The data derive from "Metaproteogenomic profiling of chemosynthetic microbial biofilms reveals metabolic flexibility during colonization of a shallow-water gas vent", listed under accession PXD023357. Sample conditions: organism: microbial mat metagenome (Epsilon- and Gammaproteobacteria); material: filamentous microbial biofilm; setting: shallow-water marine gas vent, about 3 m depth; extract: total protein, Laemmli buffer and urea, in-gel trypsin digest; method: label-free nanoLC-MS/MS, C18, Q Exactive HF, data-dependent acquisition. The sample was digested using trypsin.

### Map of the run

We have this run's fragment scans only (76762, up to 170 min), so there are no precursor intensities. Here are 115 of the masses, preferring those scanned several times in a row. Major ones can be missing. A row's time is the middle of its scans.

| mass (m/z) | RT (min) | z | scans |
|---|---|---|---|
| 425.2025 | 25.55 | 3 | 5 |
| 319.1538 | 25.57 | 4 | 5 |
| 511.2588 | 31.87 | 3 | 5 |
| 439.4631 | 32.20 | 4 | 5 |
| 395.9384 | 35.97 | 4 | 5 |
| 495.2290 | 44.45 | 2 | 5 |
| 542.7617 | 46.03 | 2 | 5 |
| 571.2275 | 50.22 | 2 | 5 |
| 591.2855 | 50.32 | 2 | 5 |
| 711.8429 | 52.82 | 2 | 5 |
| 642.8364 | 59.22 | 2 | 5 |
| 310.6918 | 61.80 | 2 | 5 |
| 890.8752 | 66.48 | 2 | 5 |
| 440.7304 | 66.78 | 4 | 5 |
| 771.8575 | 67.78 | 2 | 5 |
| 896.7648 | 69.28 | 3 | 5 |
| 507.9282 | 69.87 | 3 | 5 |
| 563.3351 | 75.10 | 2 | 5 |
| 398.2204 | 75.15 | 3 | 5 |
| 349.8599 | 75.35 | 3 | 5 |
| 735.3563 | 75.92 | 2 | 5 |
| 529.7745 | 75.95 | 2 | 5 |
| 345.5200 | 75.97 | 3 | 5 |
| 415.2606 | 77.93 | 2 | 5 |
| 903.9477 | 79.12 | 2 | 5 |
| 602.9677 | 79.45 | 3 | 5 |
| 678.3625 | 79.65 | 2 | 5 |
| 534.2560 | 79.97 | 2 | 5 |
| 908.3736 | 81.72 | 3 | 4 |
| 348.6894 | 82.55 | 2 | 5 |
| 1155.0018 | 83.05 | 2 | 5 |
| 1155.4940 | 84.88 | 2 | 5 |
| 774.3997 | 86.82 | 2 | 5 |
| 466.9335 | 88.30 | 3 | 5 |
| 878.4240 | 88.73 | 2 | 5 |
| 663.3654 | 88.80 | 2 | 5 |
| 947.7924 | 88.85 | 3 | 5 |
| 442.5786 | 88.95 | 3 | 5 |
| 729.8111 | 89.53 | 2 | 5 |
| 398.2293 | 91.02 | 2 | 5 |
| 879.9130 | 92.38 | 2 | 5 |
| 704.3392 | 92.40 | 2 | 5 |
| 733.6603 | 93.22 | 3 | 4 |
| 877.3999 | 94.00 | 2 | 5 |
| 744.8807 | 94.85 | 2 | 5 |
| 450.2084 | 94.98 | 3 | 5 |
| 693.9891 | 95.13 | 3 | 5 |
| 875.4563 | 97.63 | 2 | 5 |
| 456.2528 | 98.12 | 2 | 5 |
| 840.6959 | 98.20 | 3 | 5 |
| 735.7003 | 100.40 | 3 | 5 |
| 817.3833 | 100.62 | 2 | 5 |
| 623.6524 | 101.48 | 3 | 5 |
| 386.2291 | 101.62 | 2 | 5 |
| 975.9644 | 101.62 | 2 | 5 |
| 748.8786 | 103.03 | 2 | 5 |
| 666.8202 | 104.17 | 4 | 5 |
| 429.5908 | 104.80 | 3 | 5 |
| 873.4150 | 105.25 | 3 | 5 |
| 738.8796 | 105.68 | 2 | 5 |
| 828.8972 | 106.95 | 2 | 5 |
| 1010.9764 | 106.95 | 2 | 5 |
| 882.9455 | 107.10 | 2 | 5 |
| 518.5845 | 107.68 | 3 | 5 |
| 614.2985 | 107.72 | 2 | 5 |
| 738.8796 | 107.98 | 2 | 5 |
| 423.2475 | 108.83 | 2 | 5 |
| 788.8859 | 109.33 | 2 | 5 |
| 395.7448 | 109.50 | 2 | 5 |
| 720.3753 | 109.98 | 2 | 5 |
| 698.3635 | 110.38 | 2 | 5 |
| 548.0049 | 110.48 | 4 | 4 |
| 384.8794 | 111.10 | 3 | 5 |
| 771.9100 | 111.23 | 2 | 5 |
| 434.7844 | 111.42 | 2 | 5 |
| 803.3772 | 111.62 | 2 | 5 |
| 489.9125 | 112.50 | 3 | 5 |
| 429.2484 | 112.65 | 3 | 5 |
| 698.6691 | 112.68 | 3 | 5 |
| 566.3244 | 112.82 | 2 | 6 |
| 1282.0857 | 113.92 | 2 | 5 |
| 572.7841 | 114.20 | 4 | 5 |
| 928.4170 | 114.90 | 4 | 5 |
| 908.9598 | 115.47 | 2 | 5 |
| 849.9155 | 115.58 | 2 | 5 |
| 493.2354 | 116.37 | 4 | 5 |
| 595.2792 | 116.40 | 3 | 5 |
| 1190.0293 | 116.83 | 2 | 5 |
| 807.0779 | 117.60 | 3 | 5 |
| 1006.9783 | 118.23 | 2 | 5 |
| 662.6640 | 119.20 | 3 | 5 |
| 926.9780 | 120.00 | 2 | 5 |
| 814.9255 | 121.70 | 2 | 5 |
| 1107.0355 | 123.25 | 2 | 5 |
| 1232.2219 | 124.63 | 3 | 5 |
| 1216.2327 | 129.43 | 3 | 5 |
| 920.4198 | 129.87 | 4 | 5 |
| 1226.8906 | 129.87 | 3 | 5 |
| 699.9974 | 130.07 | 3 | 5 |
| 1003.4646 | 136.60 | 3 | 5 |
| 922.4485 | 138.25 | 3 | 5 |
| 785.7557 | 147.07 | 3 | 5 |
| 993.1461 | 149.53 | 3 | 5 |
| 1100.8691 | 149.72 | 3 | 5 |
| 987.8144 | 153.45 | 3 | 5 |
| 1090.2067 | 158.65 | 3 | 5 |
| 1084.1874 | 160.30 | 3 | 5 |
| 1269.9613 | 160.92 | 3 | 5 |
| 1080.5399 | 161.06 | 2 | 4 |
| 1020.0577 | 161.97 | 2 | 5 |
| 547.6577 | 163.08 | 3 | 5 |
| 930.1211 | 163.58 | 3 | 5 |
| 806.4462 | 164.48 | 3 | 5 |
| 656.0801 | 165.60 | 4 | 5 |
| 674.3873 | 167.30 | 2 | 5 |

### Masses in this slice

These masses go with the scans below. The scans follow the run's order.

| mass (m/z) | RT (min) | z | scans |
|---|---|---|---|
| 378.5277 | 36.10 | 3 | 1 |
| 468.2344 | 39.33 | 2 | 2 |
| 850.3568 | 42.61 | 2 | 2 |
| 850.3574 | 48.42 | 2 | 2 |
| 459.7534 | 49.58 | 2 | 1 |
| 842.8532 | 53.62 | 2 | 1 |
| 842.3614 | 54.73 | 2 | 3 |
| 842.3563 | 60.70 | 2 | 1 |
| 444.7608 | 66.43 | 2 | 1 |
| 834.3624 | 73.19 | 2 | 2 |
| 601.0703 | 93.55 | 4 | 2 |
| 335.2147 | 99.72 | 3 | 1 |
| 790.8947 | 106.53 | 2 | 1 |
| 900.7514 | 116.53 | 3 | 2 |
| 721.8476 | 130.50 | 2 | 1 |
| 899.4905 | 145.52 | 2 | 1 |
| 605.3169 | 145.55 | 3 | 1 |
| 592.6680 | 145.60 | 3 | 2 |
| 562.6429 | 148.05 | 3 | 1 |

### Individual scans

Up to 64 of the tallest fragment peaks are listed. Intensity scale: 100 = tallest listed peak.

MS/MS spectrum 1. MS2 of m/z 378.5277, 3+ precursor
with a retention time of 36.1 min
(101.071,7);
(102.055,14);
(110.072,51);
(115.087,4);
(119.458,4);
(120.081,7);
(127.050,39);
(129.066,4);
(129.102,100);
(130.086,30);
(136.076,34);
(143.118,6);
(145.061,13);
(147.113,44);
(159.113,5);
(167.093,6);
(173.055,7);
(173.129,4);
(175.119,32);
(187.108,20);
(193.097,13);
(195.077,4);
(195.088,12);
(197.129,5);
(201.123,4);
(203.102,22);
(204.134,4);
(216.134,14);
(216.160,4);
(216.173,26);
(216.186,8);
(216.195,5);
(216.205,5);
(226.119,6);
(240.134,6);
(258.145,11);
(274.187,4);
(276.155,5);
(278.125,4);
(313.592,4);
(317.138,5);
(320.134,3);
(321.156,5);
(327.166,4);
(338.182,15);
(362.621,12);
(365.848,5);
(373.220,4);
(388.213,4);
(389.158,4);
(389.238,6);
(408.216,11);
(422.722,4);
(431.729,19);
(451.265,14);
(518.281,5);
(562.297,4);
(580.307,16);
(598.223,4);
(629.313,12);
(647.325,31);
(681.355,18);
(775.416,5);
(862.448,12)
Candidates, best first:
  GDVSKEELEK 0.99
Matched peaks: 147.113: y1; 276.155: y2; 389.238: y3; 518.281: y4; 647.325: y5; 775.416: y6; 388.213: y6++; 862.448: y7; 431.729: y7++; 173.055: b2; 129.102: y1-H2O; 130.086: y1-NH3; 258.145: y2-H2O; 629.313: y5-H2O; 422.722: y7-H2O++; 145.061: a2; 102.055: imm(E)

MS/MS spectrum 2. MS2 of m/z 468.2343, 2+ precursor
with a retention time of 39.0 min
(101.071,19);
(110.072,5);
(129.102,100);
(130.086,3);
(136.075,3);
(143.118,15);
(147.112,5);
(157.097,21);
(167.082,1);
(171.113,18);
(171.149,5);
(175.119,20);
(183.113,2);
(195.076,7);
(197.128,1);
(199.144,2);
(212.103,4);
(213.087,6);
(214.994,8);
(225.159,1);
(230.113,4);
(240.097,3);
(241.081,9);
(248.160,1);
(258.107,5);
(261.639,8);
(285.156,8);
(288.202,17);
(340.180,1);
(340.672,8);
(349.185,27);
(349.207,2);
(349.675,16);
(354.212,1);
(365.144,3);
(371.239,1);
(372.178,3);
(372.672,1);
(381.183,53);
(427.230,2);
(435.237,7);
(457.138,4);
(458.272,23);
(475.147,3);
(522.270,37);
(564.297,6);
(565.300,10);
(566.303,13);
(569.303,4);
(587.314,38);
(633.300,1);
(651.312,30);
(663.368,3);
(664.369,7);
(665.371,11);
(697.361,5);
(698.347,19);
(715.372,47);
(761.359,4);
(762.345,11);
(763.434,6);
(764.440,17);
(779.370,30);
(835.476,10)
Candidates, best first:
  GVQESM(ox)LR 0.99
Matched peaks: 175.119: y1; 288.202: y2; 435.237: y3; 522.270: y4; 261.639: y4++; 651.312: y5; 779.370: y6; 157.097: b2; 285.156: b3; 371.239: y3-CH4SO; 458.272: y4-CH4SO; 587.314: y5-CH4SO; 633.300: y5-H2O; 715.372: y6-CH4SO; 762.345: y6-NH3; 381.183: y6-H2O++; 129.102: a2; 230.113: int. QE-CO; 240.097: int. QE-H2O; 258.107: int. QE; 101.071: imm(Q)

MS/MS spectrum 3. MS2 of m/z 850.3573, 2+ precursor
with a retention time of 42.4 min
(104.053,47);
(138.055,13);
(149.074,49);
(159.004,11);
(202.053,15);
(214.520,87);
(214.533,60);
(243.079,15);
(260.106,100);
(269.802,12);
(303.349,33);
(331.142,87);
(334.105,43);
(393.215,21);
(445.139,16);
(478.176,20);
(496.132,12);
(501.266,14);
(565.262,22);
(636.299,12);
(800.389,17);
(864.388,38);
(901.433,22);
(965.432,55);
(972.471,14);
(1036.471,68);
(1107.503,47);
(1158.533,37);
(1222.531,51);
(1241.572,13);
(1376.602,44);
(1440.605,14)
Candidates, best first:
  MQAM(ox)DAATNNAGDM(ox)VK 0.99
Matched peaks: 393.215: y3; 565.262: y5; 636.299: y6; 864.388: y8; 965.432: y9; 1036.471: y10; 1107.503: y11; 1222.531: y12; 1440.605: y14; 260.106: b2; 331.142: b3; 478.176: b4; 501.266: y5-CH4SO; 800.389: y8-CH4SO; 901.433: y9-CH4SO; 972.471: y10-CH4SO; 1158.533: y12-CH4SO; 1376.602: y14-CH4SO; 243.079: b2-NH3; 334.105: int. AM(ox)D; 104.053: imm(M)

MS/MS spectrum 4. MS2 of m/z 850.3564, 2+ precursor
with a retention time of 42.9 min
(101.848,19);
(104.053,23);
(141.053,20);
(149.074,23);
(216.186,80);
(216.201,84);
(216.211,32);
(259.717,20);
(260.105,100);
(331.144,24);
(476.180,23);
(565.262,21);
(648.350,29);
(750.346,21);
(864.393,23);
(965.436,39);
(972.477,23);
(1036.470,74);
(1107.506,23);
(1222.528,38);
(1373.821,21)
The same precursor as scan 3. Recurring here: scan 3's b2, b3, y5, y8, y9, y10, y11 and y12.
Candidates, best first:
  MQAM(ox)DAATNNAGDM(ox)VK 0.99
Matched peaks: 565.262: y5; 750.346: y7; 864.393: y8; 965.436: y9; 1036.470: y10; 1107.506: y11; 1222.528: y12; 260.105: b2; 331.144: b3; 972.477: y10-CH4SO; 104.053: imm(M)

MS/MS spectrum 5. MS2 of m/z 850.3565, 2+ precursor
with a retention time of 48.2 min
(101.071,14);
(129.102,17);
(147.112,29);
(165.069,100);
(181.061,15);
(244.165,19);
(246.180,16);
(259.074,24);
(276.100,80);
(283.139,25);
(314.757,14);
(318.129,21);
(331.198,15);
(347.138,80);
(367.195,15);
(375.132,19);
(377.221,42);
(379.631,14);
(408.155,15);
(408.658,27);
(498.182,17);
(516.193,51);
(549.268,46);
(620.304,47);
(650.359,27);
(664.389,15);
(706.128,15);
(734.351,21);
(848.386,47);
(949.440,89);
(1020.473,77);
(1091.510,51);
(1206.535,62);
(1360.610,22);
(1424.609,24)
Candidates, best first:
  M(ox)QAM(ox)DAATNNAGDMVK 0.99
Matched peaks: 147.112: y1; 246.180: y2; 377.221: y3; 549.268: y5; 620.304: y6; 734.351: y7; 848.386: y8; 949.440: y9; 1020.473: y10; 1091.510: y11; 1206.535: y12; 1424.609: y14; 276.100: b2; 347.138: b3; 129.102: y1-H2O; 1360.610: y14-CH4SO; 259.074: b2-NH3; 283.139: b3-CH4SO; 375.132: int. AGDM; 101.071: imm(Q)

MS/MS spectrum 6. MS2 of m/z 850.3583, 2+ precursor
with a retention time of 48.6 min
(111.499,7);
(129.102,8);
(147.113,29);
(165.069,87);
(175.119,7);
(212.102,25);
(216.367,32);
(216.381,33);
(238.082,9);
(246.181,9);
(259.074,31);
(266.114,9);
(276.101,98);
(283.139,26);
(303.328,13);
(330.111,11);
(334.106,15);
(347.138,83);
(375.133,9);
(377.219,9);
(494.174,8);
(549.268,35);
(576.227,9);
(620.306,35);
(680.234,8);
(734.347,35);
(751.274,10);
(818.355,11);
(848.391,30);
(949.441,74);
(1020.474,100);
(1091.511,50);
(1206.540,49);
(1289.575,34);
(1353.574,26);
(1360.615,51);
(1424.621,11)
Same precursor as scan 5 and at about the same time. Recurring here: scan 5's y6, y7, y8, y9, y10, y11, y12 and y14.
Candidates, best first:
  M(ox)QAM(ox)DAATNNAGDMVK 0.99
Matched peaks: 147.113: y1; 246.181: y2; 377.219: y3; 549.268: y5; 620.306: y6; 734.347: y7; 848.391: y8; 949.441: y9; 1020.474: y10; 1091.511: y11; 1206.540: y12; 1353.574: y13; 1424.621: y14; 276.101: b2; 347.138: b3; 494.174: b4; 680.234: b6; 751.274: b7; 129.102: y1-H2O; 1289.575: y13-CH4SO; 1360.615: y14-CH4SO; 212.102: b2-CH4SO; 259.074: b2-NH3; 283.139: b3-CH4SO; 330.111: b3-NH3; 818.355: precursor-CH4SO++; 334.106: int. AM(ox)D; 375.133: int. AGDM

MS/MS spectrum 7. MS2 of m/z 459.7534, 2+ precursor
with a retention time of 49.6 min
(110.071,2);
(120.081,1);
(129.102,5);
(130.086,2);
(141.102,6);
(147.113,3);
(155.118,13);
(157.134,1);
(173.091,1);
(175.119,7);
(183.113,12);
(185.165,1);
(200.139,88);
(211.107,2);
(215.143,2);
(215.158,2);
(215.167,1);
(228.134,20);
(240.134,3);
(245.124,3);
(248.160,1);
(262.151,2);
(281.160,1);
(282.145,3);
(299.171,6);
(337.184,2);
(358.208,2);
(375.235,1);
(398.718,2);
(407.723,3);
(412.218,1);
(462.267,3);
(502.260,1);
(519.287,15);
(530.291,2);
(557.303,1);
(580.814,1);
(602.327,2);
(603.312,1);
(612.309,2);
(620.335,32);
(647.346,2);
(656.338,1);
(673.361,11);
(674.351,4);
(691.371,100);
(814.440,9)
Candidates, best first:
  NIATGSLSR 0.99
Matched peaks: 175.119: y1; 262.151: y2; 375.235: y3; 462.267: y4; 519.287: y5; 620.335: y6; 691.371: y7; 228.134: b2; 299.171: b3; 245.124: y2-NH3; 358.208: y3-NH3; 502.260: y5-NH3; 602.327: y6-H2O; 603.312: y6-NH3; 673.361: y7-H2O; 674.351: y7-NH3; 337.184: y7-H2O++; 211.107: b2-NH3; 281.160: b3-H2O; 282.145: b3-NH3; 200.139: a2; 173.091: int. AT

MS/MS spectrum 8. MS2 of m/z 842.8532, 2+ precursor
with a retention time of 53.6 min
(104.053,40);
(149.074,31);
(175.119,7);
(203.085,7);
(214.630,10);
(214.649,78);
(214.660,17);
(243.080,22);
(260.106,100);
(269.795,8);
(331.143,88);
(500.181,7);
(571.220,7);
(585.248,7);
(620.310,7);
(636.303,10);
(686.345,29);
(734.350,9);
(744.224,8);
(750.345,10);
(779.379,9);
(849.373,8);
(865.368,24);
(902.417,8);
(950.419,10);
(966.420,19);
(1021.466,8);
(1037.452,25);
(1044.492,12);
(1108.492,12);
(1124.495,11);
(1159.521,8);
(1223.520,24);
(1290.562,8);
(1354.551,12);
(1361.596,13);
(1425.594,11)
Compared with scan 4, this peptide measures about 15.01 Da lighter. The peaks in common include that scan's b2, b3 and y7.
Candidates, best first:
  MQAMDAATN(deam)NAGDM(ox)VK 0.90
  MQAMDAATNN(deam)AGDM(ox)VK 0.10
Localization is not certain.
Matched peaks, taking the likeliest candidate: 636.303: y6; 750.345: y7; 865.368: y8; 966.420: y9; 1037.452: y10; 1108.492: y11; 1223.520: y12; 1354.551: y13; 1425.594: y14; 260.106: b2; 331.143: b3; 686.345: y7-CH4SO; 902.417: y9-CH4SO; 1044.492: y11-CH4SO; 1159.521: y12-CH4SO; 1290.562: y13-CH4SO; 1361.596: y14-CH4SO; 243.080: b2-NH3; 203.085: int. AM; 104.053: imm(M)

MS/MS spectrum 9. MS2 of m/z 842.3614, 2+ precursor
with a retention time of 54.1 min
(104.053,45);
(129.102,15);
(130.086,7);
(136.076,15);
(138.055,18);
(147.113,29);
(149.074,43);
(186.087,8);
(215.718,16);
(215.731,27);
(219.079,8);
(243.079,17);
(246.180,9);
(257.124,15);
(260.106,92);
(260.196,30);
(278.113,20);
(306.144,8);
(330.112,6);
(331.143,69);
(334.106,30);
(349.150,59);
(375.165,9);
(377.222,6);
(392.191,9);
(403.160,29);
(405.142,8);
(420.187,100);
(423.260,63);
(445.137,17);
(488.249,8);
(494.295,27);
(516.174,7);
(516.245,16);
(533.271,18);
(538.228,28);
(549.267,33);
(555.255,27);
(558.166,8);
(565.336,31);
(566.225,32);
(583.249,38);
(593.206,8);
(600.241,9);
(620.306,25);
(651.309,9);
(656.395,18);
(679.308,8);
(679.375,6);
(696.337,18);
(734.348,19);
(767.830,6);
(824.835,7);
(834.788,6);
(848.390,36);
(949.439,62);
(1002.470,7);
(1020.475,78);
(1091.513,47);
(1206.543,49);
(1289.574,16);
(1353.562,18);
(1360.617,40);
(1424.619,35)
Relative to scan 4, the neutral mass is about 15.99 Da lighter. Recurring here: scan 4's b2 and b3. Moved by the same mass: that scan's y5 to 549.267, y7 to 734.348, y8 to 848.390, y9 to 949.439, y10 to 1020.475.
Candidates, best first:
  MQAM(ox)DAATNNAGDMVK 0.99
Matched peaks: 147.113: y1; 246.180: y2; 377.222: y3; 549.267: y5; 620.306: y6; 734.348: y7; 848.390: y8; 949.439: y9; 1020.475: y10; 1091.513: y11; 1206.543: y12; 1353.562: y13; 1424.619: y14; 260.106: b2; 331.143: b3; 593.206: b5; 129.102: y1-H2O; 130.086: y1-NH3; 1002.470: y10-H2O; 1289.574: y13-CH4SO; 1360.617: y14-CH4SO; 767.830: y15-H2O++; 243.079: b2-NH3; 600.241: b6-CH4SO; 186.087: int. NA; 219.079: int. AM(ox); 334.106: int. AM(ox)D; 405.142: int. AM(ox)DA; 104.053: imm(M)

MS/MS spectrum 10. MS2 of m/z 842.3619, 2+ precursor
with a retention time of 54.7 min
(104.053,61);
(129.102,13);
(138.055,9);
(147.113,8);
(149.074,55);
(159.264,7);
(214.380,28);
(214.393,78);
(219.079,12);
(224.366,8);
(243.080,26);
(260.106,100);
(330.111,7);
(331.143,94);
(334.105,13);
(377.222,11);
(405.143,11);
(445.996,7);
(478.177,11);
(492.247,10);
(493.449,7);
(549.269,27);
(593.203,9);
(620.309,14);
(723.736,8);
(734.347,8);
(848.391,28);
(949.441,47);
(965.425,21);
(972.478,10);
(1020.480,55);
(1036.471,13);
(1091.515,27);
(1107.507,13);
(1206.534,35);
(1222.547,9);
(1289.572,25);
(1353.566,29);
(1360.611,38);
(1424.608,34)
The same precursor as scan 9. The peaks in common include that scan's y7, y8, y9, y10, y11, y12, y13 and y14.
Candidates, best first:
  MQAM(ox)DAATNNAGDMVK 0.99
Matched peaks: 147.113: y1; 377.222: y3; 492.247: y4; 549.269: y5; 620.309: y6; 734.347: y7; 848.391: y8; 949.441: y9; 1020.480: y10; 1091.515: y11; 1206.534: y12; 1353.566: y13; 1424.608: y14; 260.106: b2; 331.143: b3; 478.177: b4; 593.203: b5; 129.102: y1-H2O; 1289.572: y13-CH4SO; 1360.611: y14-CH4SO; 243.080: b2-NH3; 219.079: int. AM(ox); 334.105: int. AM(ox)D; 405.143: int. AM(ox)DA; 104.053: imm(M)

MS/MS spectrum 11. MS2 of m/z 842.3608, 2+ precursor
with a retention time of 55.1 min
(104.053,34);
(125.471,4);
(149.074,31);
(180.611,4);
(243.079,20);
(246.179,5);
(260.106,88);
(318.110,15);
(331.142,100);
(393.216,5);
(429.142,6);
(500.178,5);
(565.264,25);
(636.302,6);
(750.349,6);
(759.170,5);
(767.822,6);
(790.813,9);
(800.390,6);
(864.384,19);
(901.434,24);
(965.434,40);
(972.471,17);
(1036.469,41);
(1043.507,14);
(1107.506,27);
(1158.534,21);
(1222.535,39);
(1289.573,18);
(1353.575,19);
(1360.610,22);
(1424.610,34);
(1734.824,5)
Same precursor as scan 9. A modification may sit on another residue here, which would move the fragments between the two sites. The peaks in common include that scan's b2, b3, y2, y13 and y14.
Candidates, best first:
  MQAMDAATNNAGDM(ox)VK 0.99
Matched peaks: 246.179: y2; 393.216: y3; 565.264: y5; 636.302: y6; 750.349: y7; 864.384: y8; 965.434: y9; 1036.469: y10; 1107.506: y11; 1222.535: y12; 1353.575: y13; 1424.610: y14; 260.106: b2; 331.142: b3; 800.390: y8-CH4SO; 901.434: y9-CH4SO; 972.471: y10-CH4SO; 1043.507: y11-CH4SO; 1158.534: y12-CH4SO; 1289.573: y13-CH4SO; 1360.610: y14-CH4SO; 243.079: b2-NH3; 318.110: int. AMD; 104.053: imm(M)

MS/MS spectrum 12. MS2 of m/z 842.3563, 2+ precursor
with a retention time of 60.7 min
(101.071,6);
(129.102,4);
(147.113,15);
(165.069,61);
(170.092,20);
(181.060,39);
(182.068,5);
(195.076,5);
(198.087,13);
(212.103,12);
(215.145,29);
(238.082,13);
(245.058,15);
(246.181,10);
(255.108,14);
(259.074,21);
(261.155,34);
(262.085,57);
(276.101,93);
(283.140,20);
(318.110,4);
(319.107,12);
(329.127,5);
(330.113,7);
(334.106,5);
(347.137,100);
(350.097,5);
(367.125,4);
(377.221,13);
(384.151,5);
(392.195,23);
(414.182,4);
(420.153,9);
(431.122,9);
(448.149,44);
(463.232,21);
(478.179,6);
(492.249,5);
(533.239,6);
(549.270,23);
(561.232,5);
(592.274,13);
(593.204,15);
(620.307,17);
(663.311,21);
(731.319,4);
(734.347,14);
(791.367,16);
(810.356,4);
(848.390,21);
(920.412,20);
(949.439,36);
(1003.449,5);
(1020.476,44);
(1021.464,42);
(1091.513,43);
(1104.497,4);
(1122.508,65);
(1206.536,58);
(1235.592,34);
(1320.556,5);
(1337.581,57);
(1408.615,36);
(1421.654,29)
The same precursor as scan 9, but 7 min later. A modification may sit on another residue here, which would move the fragments between the two sites. The peaks in common include scan 9's y5, y6, y7, y8, y9, y10, y11 and y12.
Candidates, best first:
  M(ox)QAMDAATNNAGDMVK 0.90
Matched peaks: 147.113: y1; 246.181: y2; 377.221: y3; 492.249: y4; 549.270: y5; 620.307: y6; 734.347: y7; 848.390: y8; 949.439: y9; 1020.476: y10; 1091.513: y11; 1206.536: y12; 1337.581: y13; 1408.615: y14; 276.101: b2; 347.137: b3; 478.179: b4; 593.204: b5; 129.102: y1-H2O; 1003.449: y10-NH3; 1320.556: y13-NH3; 212.103: b2-CH4SO; 259.074: b2-NH3; 283.140: b3-CH4SO; 329.127: b3-H2O; 330.113: b3-NH3; 414.182: b4-CH4SO; 810.356: precursor-CH4SO++; 318.110: int. AMD; 101.071: imm(Q)

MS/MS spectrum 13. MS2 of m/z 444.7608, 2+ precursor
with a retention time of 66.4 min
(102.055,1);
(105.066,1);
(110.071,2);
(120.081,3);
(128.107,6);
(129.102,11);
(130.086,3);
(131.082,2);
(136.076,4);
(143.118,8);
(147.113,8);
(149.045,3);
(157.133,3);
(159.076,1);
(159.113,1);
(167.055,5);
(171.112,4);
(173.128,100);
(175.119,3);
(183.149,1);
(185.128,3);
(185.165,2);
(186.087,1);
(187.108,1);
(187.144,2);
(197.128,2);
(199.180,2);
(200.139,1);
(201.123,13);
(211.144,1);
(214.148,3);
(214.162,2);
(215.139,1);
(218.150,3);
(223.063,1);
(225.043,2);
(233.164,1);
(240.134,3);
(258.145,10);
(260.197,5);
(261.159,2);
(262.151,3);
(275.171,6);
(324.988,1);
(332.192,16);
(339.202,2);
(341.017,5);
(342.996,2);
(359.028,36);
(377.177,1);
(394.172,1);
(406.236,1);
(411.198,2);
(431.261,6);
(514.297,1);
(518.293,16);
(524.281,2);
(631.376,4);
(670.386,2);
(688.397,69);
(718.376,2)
Candidates, best first:
  SIGLSVGGAK 0.99
Matched peaks: 147.113: y1; 218.150: y2; 275.171: y3; 332.192: y4; 431.261: y5; 518.293: y6; 631.376: y7; 688.397: y8; 201.123: b2; 258.145: b3; 129.102: y1-H2O; 130.086: y1-NH3; 200.139: y2-H2O; 670.386: y8-H2O; 240.134: b3-H2O; 173.128: a2; 143.118: int. IG-CO; 159.113: int. SV-CO; 171.112: int. IG; 186.087: int. GGA; 187.108: int. SV

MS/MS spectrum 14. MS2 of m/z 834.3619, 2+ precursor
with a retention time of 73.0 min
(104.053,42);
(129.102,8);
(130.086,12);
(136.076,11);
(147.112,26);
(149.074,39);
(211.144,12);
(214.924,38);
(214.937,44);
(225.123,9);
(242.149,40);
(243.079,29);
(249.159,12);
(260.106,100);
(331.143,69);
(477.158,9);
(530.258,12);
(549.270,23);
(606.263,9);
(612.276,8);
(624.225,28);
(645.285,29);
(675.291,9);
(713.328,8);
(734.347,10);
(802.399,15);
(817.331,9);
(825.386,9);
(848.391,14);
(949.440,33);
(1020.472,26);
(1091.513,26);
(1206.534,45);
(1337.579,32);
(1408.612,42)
Relative to scan 12, this peptide measures about 15.99 Da lighter. Recurring here: that scan's y7, y8, y9, y10, y11, y12, y13 and y14. Shifted by that mass: that scan's b2 to 260.106, b3 to 331.143.
Candidates, best first:
  MQAMDAATNNAGDMVK 0.99
Matched peaks: 147.112: y1; 549.270: y5; 734.347: y7; 848.391: y8; 949.440: y9; 1020.472: y10; 1091.513: y11; 1206.534: y12; 1337.579: y13; 1408.612: y14; 260.106: b2; 331.143: b3; 129.102: y1-H2O; 130.086: y1-NH3; 243.079: b2-NH3; 104.053: imm(M)

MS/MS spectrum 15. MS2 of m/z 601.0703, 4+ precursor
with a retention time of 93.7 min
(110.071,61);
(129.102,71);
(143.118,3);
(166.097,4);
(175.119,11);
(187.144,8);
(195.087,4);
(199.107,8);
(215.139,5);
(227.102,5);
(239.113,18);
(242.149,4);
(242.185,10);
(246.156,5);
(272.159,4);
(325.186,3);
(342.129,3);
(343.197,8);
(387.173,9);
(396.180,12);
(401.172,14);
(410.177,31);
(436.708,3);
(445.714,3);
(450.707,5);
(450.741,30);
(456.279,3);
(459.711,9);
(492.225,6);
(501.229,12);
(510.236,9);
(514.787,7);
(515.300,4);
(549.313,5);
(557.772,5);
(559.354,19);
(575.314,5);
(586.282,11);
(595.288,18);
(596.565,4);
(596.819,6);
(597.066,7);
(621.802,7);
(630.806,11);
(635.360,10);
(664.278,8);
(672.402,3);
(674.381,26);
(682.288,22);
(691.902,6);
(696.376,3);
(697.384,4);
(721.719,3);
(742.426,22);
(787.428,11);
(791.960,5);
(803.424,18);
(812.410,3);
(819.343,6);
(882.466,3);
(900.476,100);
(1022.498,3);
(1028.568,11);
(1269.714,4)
Candidates, best first:
  HTGTGGGNHVTIGALKPEN(deam)SALLR 0.98
Matched peaks: 175.119: y1; 559.354: y5; 674.381: y6; 803.424: y7; 900.476: y8; 450.741: y8++; 1028.568: y9; 514.787: y9++; 1269.714: y12; 635.360: y12++; 691.902: y13++; 742.426: y14++; 791.960: y15++; 721.719: y22+++; 239.113: b2; 682.288: b8; 819.343: b9; 410.177: b9++; 459.711: b10++; 510.236: b11++; 595.288: b13++; 630.806: b14++; 882.466: y8-H2O; 664.278: b8-H2O; 401.172: b9-H2O++; 450.707: b10-H2O++; 501.229: b11-H2O++; 557.772: b12-H2O++; 586.282: b13-H2O++; 621.802: b14-H2O++; 596.565: precursor-H2O++++; 187.144: int. TI-CO; 199.107: int. PE-CO; 215.139: int. TI; 227.102: int. PE; 242.149: int. IGA; 242.185: int. LK; 272.159: int. TIG; 342.129: int. PEN(deam); 343.197: int. TIGA; 110.071: imm(H); 596.819: precursor-H2O++++ M+1; 597.066: precursor-H2O++++ M+2

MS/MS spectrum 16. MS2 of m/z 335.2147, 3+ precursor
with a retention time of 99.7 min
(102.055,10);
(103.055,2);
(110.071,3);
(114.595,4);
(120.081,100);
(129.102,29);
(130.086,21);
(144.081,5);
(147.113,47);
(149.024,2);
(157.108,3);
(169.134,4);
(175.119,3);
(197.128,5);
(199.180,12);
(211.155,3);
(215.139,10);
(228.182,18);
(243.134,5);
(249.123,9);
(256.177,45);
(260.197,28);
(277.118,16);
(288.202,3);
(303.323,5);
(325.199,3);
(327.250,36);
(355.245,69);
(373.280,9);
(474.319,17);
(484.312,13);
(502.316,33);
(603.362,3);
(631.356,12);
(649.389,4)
Candidates, best first:
  RVVFEILK 0.99
Matched peaks: 147.113: y1; 260.197: y2; 373.280: y3; 649.389: y5; 325.199: y5++; 256.177: b2; 355.245: b3; 502.316: b4; 631.356: b5; 129.102: y1-H2O; 130.086: y1-NH3; 484.312: y4-H2O; 120.081: b2-NH3++; 228.182: a2; 327.250: a3; 474.319: a4; 603.362: a5; 215.139: int. EI-CO; 243.134: int. EI; 249.123: int. FE-CO; 277.118: int. FE; 102.055: imm(E)

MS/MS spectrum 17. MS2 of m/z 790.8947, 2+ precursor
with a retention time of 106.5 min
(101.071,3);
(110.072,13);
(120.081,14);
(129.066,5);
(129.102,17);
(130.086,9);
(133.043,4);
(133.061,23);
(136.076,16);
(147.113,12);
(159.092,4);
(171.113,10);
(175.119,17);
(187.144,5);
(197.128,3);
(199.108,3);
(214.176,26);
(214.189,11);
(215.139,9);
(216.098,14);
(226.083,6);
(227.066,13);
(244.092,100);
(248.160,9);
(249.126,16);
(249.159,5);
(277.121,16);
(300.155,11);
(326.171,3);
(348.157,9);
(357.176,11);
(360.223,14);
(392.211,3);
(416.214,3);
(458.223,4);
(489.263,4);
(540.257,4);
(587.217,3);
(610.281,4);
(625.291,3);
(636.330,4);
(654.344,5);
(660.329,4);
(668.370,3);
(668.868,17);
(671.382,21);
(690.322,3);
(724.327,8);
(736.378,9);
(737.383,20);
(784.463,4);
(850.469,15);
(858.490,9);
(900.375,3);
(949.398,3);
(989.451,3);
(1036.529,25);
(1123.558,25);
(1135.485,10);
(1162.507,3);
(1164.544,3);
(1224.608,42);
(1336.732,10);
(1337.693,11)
Candidates, best first:
  DQITSGEITFEAAAK 0.99
Matched peaks: 147.113: y1; 360.223: y4; 489.263: y5; 636.330: y6; 737.383: y7; 850.469: y8; 1036.529: y10; 1123.558: y11; 1224.608: y12; 1337.693: y13; 244.092: b2; 357.176: b3; 458.223: b4; 129.102: y1-H2O; 130.086: y1-NH3; 226.083: b2-H2O; 227.066: b2-NH3; 216.098: a2; 187.144: int. IT-CO; 197.128: int. IT-H2O; 215.139: int. IT; 300.155: int. GEI; 348.157: int. FEA; 101.071: imm(Q); 120.081: imm(F)

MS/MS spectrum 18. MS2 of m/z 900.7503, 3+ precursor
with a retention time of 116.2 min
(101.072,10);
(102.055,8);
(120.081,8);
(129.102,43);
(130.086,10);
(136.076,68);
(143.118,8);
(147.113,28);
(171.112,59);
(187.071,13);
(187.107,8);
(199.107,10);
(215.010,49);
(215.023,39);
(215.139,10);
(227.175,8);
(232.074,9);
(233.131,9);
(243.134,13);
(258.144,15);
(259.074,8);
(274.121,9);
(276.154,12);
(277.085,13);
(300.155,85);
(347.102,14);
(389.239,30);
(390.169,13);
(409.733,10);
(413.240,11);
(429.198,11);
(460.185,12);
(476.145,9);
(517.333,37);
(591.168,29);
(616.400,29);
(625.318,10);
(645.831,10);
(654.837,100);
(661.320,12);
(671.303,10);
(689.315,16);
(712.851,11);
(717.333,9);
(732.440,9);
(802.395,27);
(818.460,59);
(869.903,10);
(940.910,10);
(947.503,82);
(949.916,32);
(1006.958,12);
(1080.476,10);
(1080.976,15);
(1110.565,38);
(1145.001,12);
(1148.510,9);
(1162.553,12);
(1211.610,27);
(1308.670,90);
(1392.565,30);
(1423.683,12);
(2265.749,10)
Candidates, best first:
  LGELEM(ox)IC(cam)ADEDPTYESDVKIEK 0.99
Matched peaks: 147.113: y1; 276.154: y2; 389.239: y3; 517.333: y4; 616.400: y5; 818.460: y7; 409.733: y7++; 947.503: y8; 1110.565: y9; 1211.610: y10; 1308.670: y11; 654.837: y11++; 1423.683: y12; 869.903: y15++; 949.916: y16++; 171.112: b2; 300.155: b3; 413.240: b4; 689.315: b6; 802.395: b7; 1392.565: b12; 129.102: y1-H2O; 130.086: y1-NH3; 258.144: y2-H2O; 645.831: y11-H2O++; 940.910: y16-H2O++; 625.318: b6-CH4SO; 671.303: b6-H2O; 143.118: a2; 661.320: a6; 187.071: int. GE; 199.107: int. PT; 215.139: int. EL-CO; 232.074: int. C(cam)A; 243.134: int. EL; 259.074: int. EM(ox)-H2O; 274.121: int. IC(cam); 277.085: int. EM(ox); 347.102: int. C(cam)AD; 390.169: int. LEM(ox); 429.198: int. GELE; 460.185: int. IC(cam)AD; 476.145: int. C(cam)ADE; 102.055: imm(E); 136.076: imm(Y)

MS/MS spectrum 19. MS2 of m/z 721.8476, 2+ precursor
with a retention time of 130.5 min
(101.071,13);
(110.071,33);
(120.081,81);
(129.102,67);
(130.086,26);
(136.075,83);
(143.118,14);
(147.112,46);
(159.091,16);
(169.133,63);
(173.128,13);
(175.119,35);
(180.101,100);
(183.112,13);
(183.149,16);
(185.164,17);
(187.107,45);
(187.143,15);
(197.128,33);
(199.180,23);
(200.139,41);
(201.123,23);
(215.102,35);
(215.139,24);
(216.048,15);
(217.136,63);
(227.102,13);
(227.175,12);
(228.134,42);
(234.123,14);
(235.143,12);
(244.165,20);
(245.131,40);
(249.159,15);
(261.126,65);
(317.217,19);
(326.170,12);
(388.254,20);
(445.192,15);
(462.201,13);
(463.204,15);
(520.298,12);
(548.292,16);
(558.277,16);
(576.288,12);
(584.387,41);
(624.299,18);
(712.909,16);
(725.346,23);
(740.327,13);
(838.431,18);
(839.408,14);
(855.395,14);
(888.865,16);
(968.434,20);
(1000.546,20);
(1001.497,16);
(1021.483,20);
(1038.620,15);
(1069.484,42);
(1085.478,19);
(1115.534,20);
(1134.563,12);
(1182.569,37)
Candidates, best first:
  LM(ox)ITEVDAEFMK 0.99
Matched peaks: 147.112: y1; 740.327: y6; 968.434: y8; 1069.484: y9; 1182.569: y10; 261.126: b2; 129.102: y1-H2O; 130.086: y1-NH3; 197.128: b2-CH4SO; 120.081: imm(F)

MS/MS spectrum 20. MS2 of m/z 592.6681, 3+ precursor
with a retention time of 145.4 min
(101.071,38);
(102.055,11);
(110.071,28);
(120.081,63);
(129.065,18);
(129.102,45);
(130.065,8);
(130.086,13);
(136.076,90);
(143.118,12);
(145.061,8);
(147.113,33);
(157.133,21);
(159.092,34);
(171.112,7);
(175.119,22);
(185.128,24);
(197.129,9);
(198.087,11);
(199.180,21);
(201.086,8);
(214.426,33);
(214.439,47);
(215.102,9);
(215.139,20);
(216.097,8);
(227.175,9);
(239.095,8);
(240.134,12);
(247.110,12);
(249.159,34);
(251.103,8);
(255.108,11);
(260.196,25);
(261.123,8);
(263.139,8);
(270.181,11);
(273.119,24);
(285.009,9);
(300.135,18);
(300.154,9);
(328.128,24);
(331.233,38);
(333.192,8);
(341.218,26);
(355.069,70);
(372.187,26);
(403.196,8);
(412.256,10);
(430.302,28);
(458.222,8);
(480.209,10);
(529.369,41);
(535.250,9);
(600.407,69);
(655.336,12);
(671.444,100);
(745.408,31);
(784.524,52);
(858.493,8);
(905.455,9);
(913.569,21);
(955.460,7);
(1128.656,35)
Candidates, best first:
  GSQVYLGSAELAAVVALK 0.99
Matched peaks: 147.113: y1; 260.196: y2; 331.233: y3; 430.302: y4; 529.369: y5; 600.407: y6; 671.444: y7; 784.524: y8; 913.569: y9; 1128.656: y12; 145.061: b2; 273.119: b3; 372.187: b4; 535.250: b5; 129.102: y1-H2O; 130.086: y1-NH3; 255.108: b3-H2O; 143.118: int. LG-CO; 157.133: int. LA-CO; 171.112: int. LG; 185.128: int. LA; 198.087: int. SQ-H2O; 201.086: int. AE; 216.097: int. SQ; 263.139: int. VY; 270.181: int. AVV; 341.218: int. AAVV; 101.071: imm(Q); 102.055: imm(E); 136.076: imm(Y)

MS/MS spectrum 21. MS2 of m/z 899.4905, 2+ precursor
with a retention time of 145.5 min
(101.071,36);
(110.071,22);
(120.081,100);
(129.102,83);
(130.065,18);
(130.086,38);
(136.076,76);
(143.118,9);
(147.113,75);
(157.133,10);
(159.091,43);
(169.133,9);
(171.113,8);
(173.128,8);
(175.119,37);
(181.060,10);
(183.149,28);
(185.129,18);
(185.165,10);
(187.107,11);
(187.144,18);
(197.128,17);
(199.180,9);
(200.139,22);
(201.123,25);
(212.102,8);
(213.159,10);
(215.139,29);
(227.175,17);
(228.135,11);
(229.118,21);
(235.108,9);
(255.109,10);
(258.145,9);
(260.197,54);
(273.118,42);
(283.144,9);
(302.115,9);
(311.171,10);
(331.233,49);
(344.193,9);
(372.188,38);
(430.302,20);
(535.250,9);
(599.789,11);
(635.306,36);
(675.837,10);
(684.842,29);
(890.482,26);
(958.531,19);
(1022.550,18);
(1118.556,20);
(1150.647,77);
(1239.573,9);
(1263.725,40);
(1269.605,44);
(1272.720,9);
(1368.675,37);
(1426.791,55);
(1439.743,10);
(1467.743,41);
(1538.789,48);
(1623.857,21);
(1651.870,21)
Compared with scan 20, this peptide measures about 21.98 Da heavier. The peaks in common include that scan's b3, b4, b5, y1, y2, y3 and y4. Shifted by that mass: that scan's y12 to 1150.647.
Candidates, best first:
  GSQVYLGSAELAAVVALK with a sodium ion in place of a proton (+21.982 Da); the site is not settled 0.90
Matched peaks: 147.113: y1; 260.197: y2; 331.233: y3; 430.302: y4; 1150.647: y12; 1263.725: y13; 1426.791: y14; 273.118: b3; 372.188: b4; 535.250: b5; 1269.605: b13; 1368.675: b14; 1467.743: b15; 1538.789: b16; 1651.870: b17; 129.102: y1-H2O; 130.086: y1-NH3; 255.109: b3-H2O; 344.193: a4; 1439.743: a15; 890.482: precursor-H2O++; 143.118: int. LG-CO; 157.133: int. LA-CO; 171.113: int. LG; 185.129: int. LA; 200.139: int. QV-CO; 228.135: int. QV; 258.145: int. LGS; 101.071: imm(Q); 136.076: imm(Y)

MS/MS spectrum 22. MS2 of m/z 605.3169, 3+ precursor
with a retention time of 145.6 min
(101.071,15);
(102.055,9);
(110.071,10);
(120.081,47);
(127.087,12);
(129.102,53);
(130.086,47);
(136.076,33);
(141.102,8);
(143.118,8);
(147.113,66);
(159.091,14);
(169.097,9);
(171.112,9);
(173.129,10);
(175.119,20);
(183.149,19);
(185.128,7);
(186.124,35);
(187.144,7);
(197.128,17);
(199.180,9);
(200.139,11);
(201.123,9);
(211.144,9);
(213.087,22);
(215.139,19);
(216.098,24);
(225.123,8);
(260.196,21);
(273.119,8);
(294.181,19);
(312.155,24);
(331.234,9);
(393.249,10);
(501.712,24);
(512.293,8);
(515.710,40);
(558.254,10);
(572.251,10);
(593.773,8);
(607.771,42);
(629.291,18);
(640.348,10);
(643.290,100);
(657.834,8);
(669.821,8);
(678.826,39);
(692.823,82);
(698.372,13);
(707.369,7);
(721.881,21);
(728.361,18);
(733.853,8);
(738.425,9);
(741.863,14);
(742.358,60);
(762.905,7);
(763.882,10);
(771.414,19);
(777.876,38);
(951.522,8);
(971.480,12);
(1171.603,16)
Candidates, best first:
  GSQVYLGSAELAAVVALK with a calcium ion in place of two protons (+37.947 Da) (unlocalised) 0.40
  none of these 0.60
Matched peaks: 147.113: y1; 260.196: y2; 331.234: y3; 951.522: y9; 640.348: y13++; 721.881: y14++; 771.414: y15++; 273.119: b3; 129.102: y1-H2O; 130.086: y1-NH3; 762.905: y15-NH3++; 101.071: imm(Q); 136.076: imm(Y)

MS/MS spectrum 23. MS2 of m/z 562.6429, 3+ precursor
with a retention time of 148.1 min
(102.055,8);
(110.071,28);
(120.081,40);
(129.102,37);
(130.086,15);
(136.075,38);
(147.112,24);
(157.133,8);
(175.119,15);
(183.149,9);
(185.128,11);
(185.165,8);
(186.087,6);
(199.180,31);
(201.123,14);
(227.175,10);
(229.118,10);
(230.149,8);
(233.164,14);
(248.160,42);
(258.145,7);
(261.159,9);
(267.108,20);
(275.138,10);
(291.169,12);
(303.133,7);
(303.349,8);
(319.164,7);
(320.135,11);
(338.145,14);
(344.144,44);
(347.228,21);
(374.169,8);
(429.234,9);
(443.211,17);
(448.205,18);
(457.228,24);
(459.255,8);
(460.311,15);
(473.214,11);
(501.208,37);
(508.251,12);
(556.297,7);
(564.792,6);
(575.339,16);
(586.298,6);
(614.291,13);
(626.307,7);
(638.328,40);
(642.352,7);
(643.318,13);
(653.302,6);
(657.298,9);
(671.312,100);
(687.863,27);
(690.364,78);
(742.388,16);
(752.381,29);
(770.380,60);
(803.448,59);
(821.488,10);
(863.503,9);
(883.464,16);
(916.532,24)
Candidates, best first:
  HEAYIGVLIDDLVTK 0.99
Matched peaks: 147.112: y1; 248.160: y2; 347.228: y3; 460.311: y4; 575.339: y5; 690.364: y6; 803.448: y7; 916.532: y8; 267.108: b2; 338.145: b3; 501.208: b4; 614.291: b5; 671.312: b6; 770.380: b7; 883.464: b8; 556.297: b10++; 129.102: y1-H2O; 130.086: y1-NH3; 230.149: y2-H2O; 320.135: b3-H2O; 653.302: b6-H2O; 473.214: a4; 586.298: a5; 643.318: a6; 742.388: a7; 199.180: int. LI-CO; 201.123: int. VT; 227.175: int. LI; 229.118: int. ID; 344.144: int. IDD; 429.234: int. DLVT; 443.211: int. DDLV; 457.228: int. LIDD; 102.055: imm(E); 110.071: imm(H); 136.075: imm(Y)

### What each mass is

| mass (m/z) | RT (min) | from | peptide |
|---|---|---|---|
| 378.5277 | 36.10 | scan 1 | GDVSKEELEK |
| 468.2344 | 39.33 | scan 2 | GVQESM(ox)LR |
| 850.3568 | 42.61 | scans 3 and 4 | MQAM(ox)DAATNNAGDM(ox)VK |
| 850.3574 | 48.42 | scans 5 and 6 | M(ox)QAM(ox)DAATNNAGDMVK |
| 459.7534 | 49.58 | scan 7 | NIATGSLSR |
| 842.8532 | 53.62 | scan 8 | MQAMDAATN(deam)NAGDM(ox)VK (site uncertain) |
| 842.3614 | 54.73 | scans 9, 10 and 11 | MQAM(ox)DAATNNAGDMVK |
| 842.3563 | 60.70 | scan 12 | M(ox)QAMDAATNNAGDMVK |
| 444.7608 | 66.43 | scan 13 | SIGLSVGGAK |
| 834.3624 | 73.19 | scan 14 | MQAMDAATNNAGDMVK |
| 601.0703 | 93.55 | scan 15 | HTGTGGGNHVTIGALKPEN(deam)SALLR |
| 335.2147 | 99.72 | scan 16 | RVVFEILK |
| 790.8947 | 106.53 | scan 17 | DQITSGEITFEAAAK |
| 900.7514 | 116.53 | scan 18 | LGELEM(ox)IC(cam)ADEDPTYESDVKIEK |
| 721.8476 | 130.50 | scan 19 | LM(ox)ITEVDAEFMK |
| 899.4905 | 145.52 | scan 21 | GSQVYLGSAELAAVVALK plus a sodium ion in place of a proton (+21.982 Da), site not determined |
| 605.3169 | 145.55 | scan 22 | GSQVYLGSAELAAVVALK with a calcium ion in place of two protons (+37.947 Da) (unlocalised) (only a guess) |
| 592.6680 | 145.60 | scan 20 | GSQVYLGSAELAAVVALK |
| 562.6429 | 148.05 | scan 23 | HEAYIGVLIDDLVTK |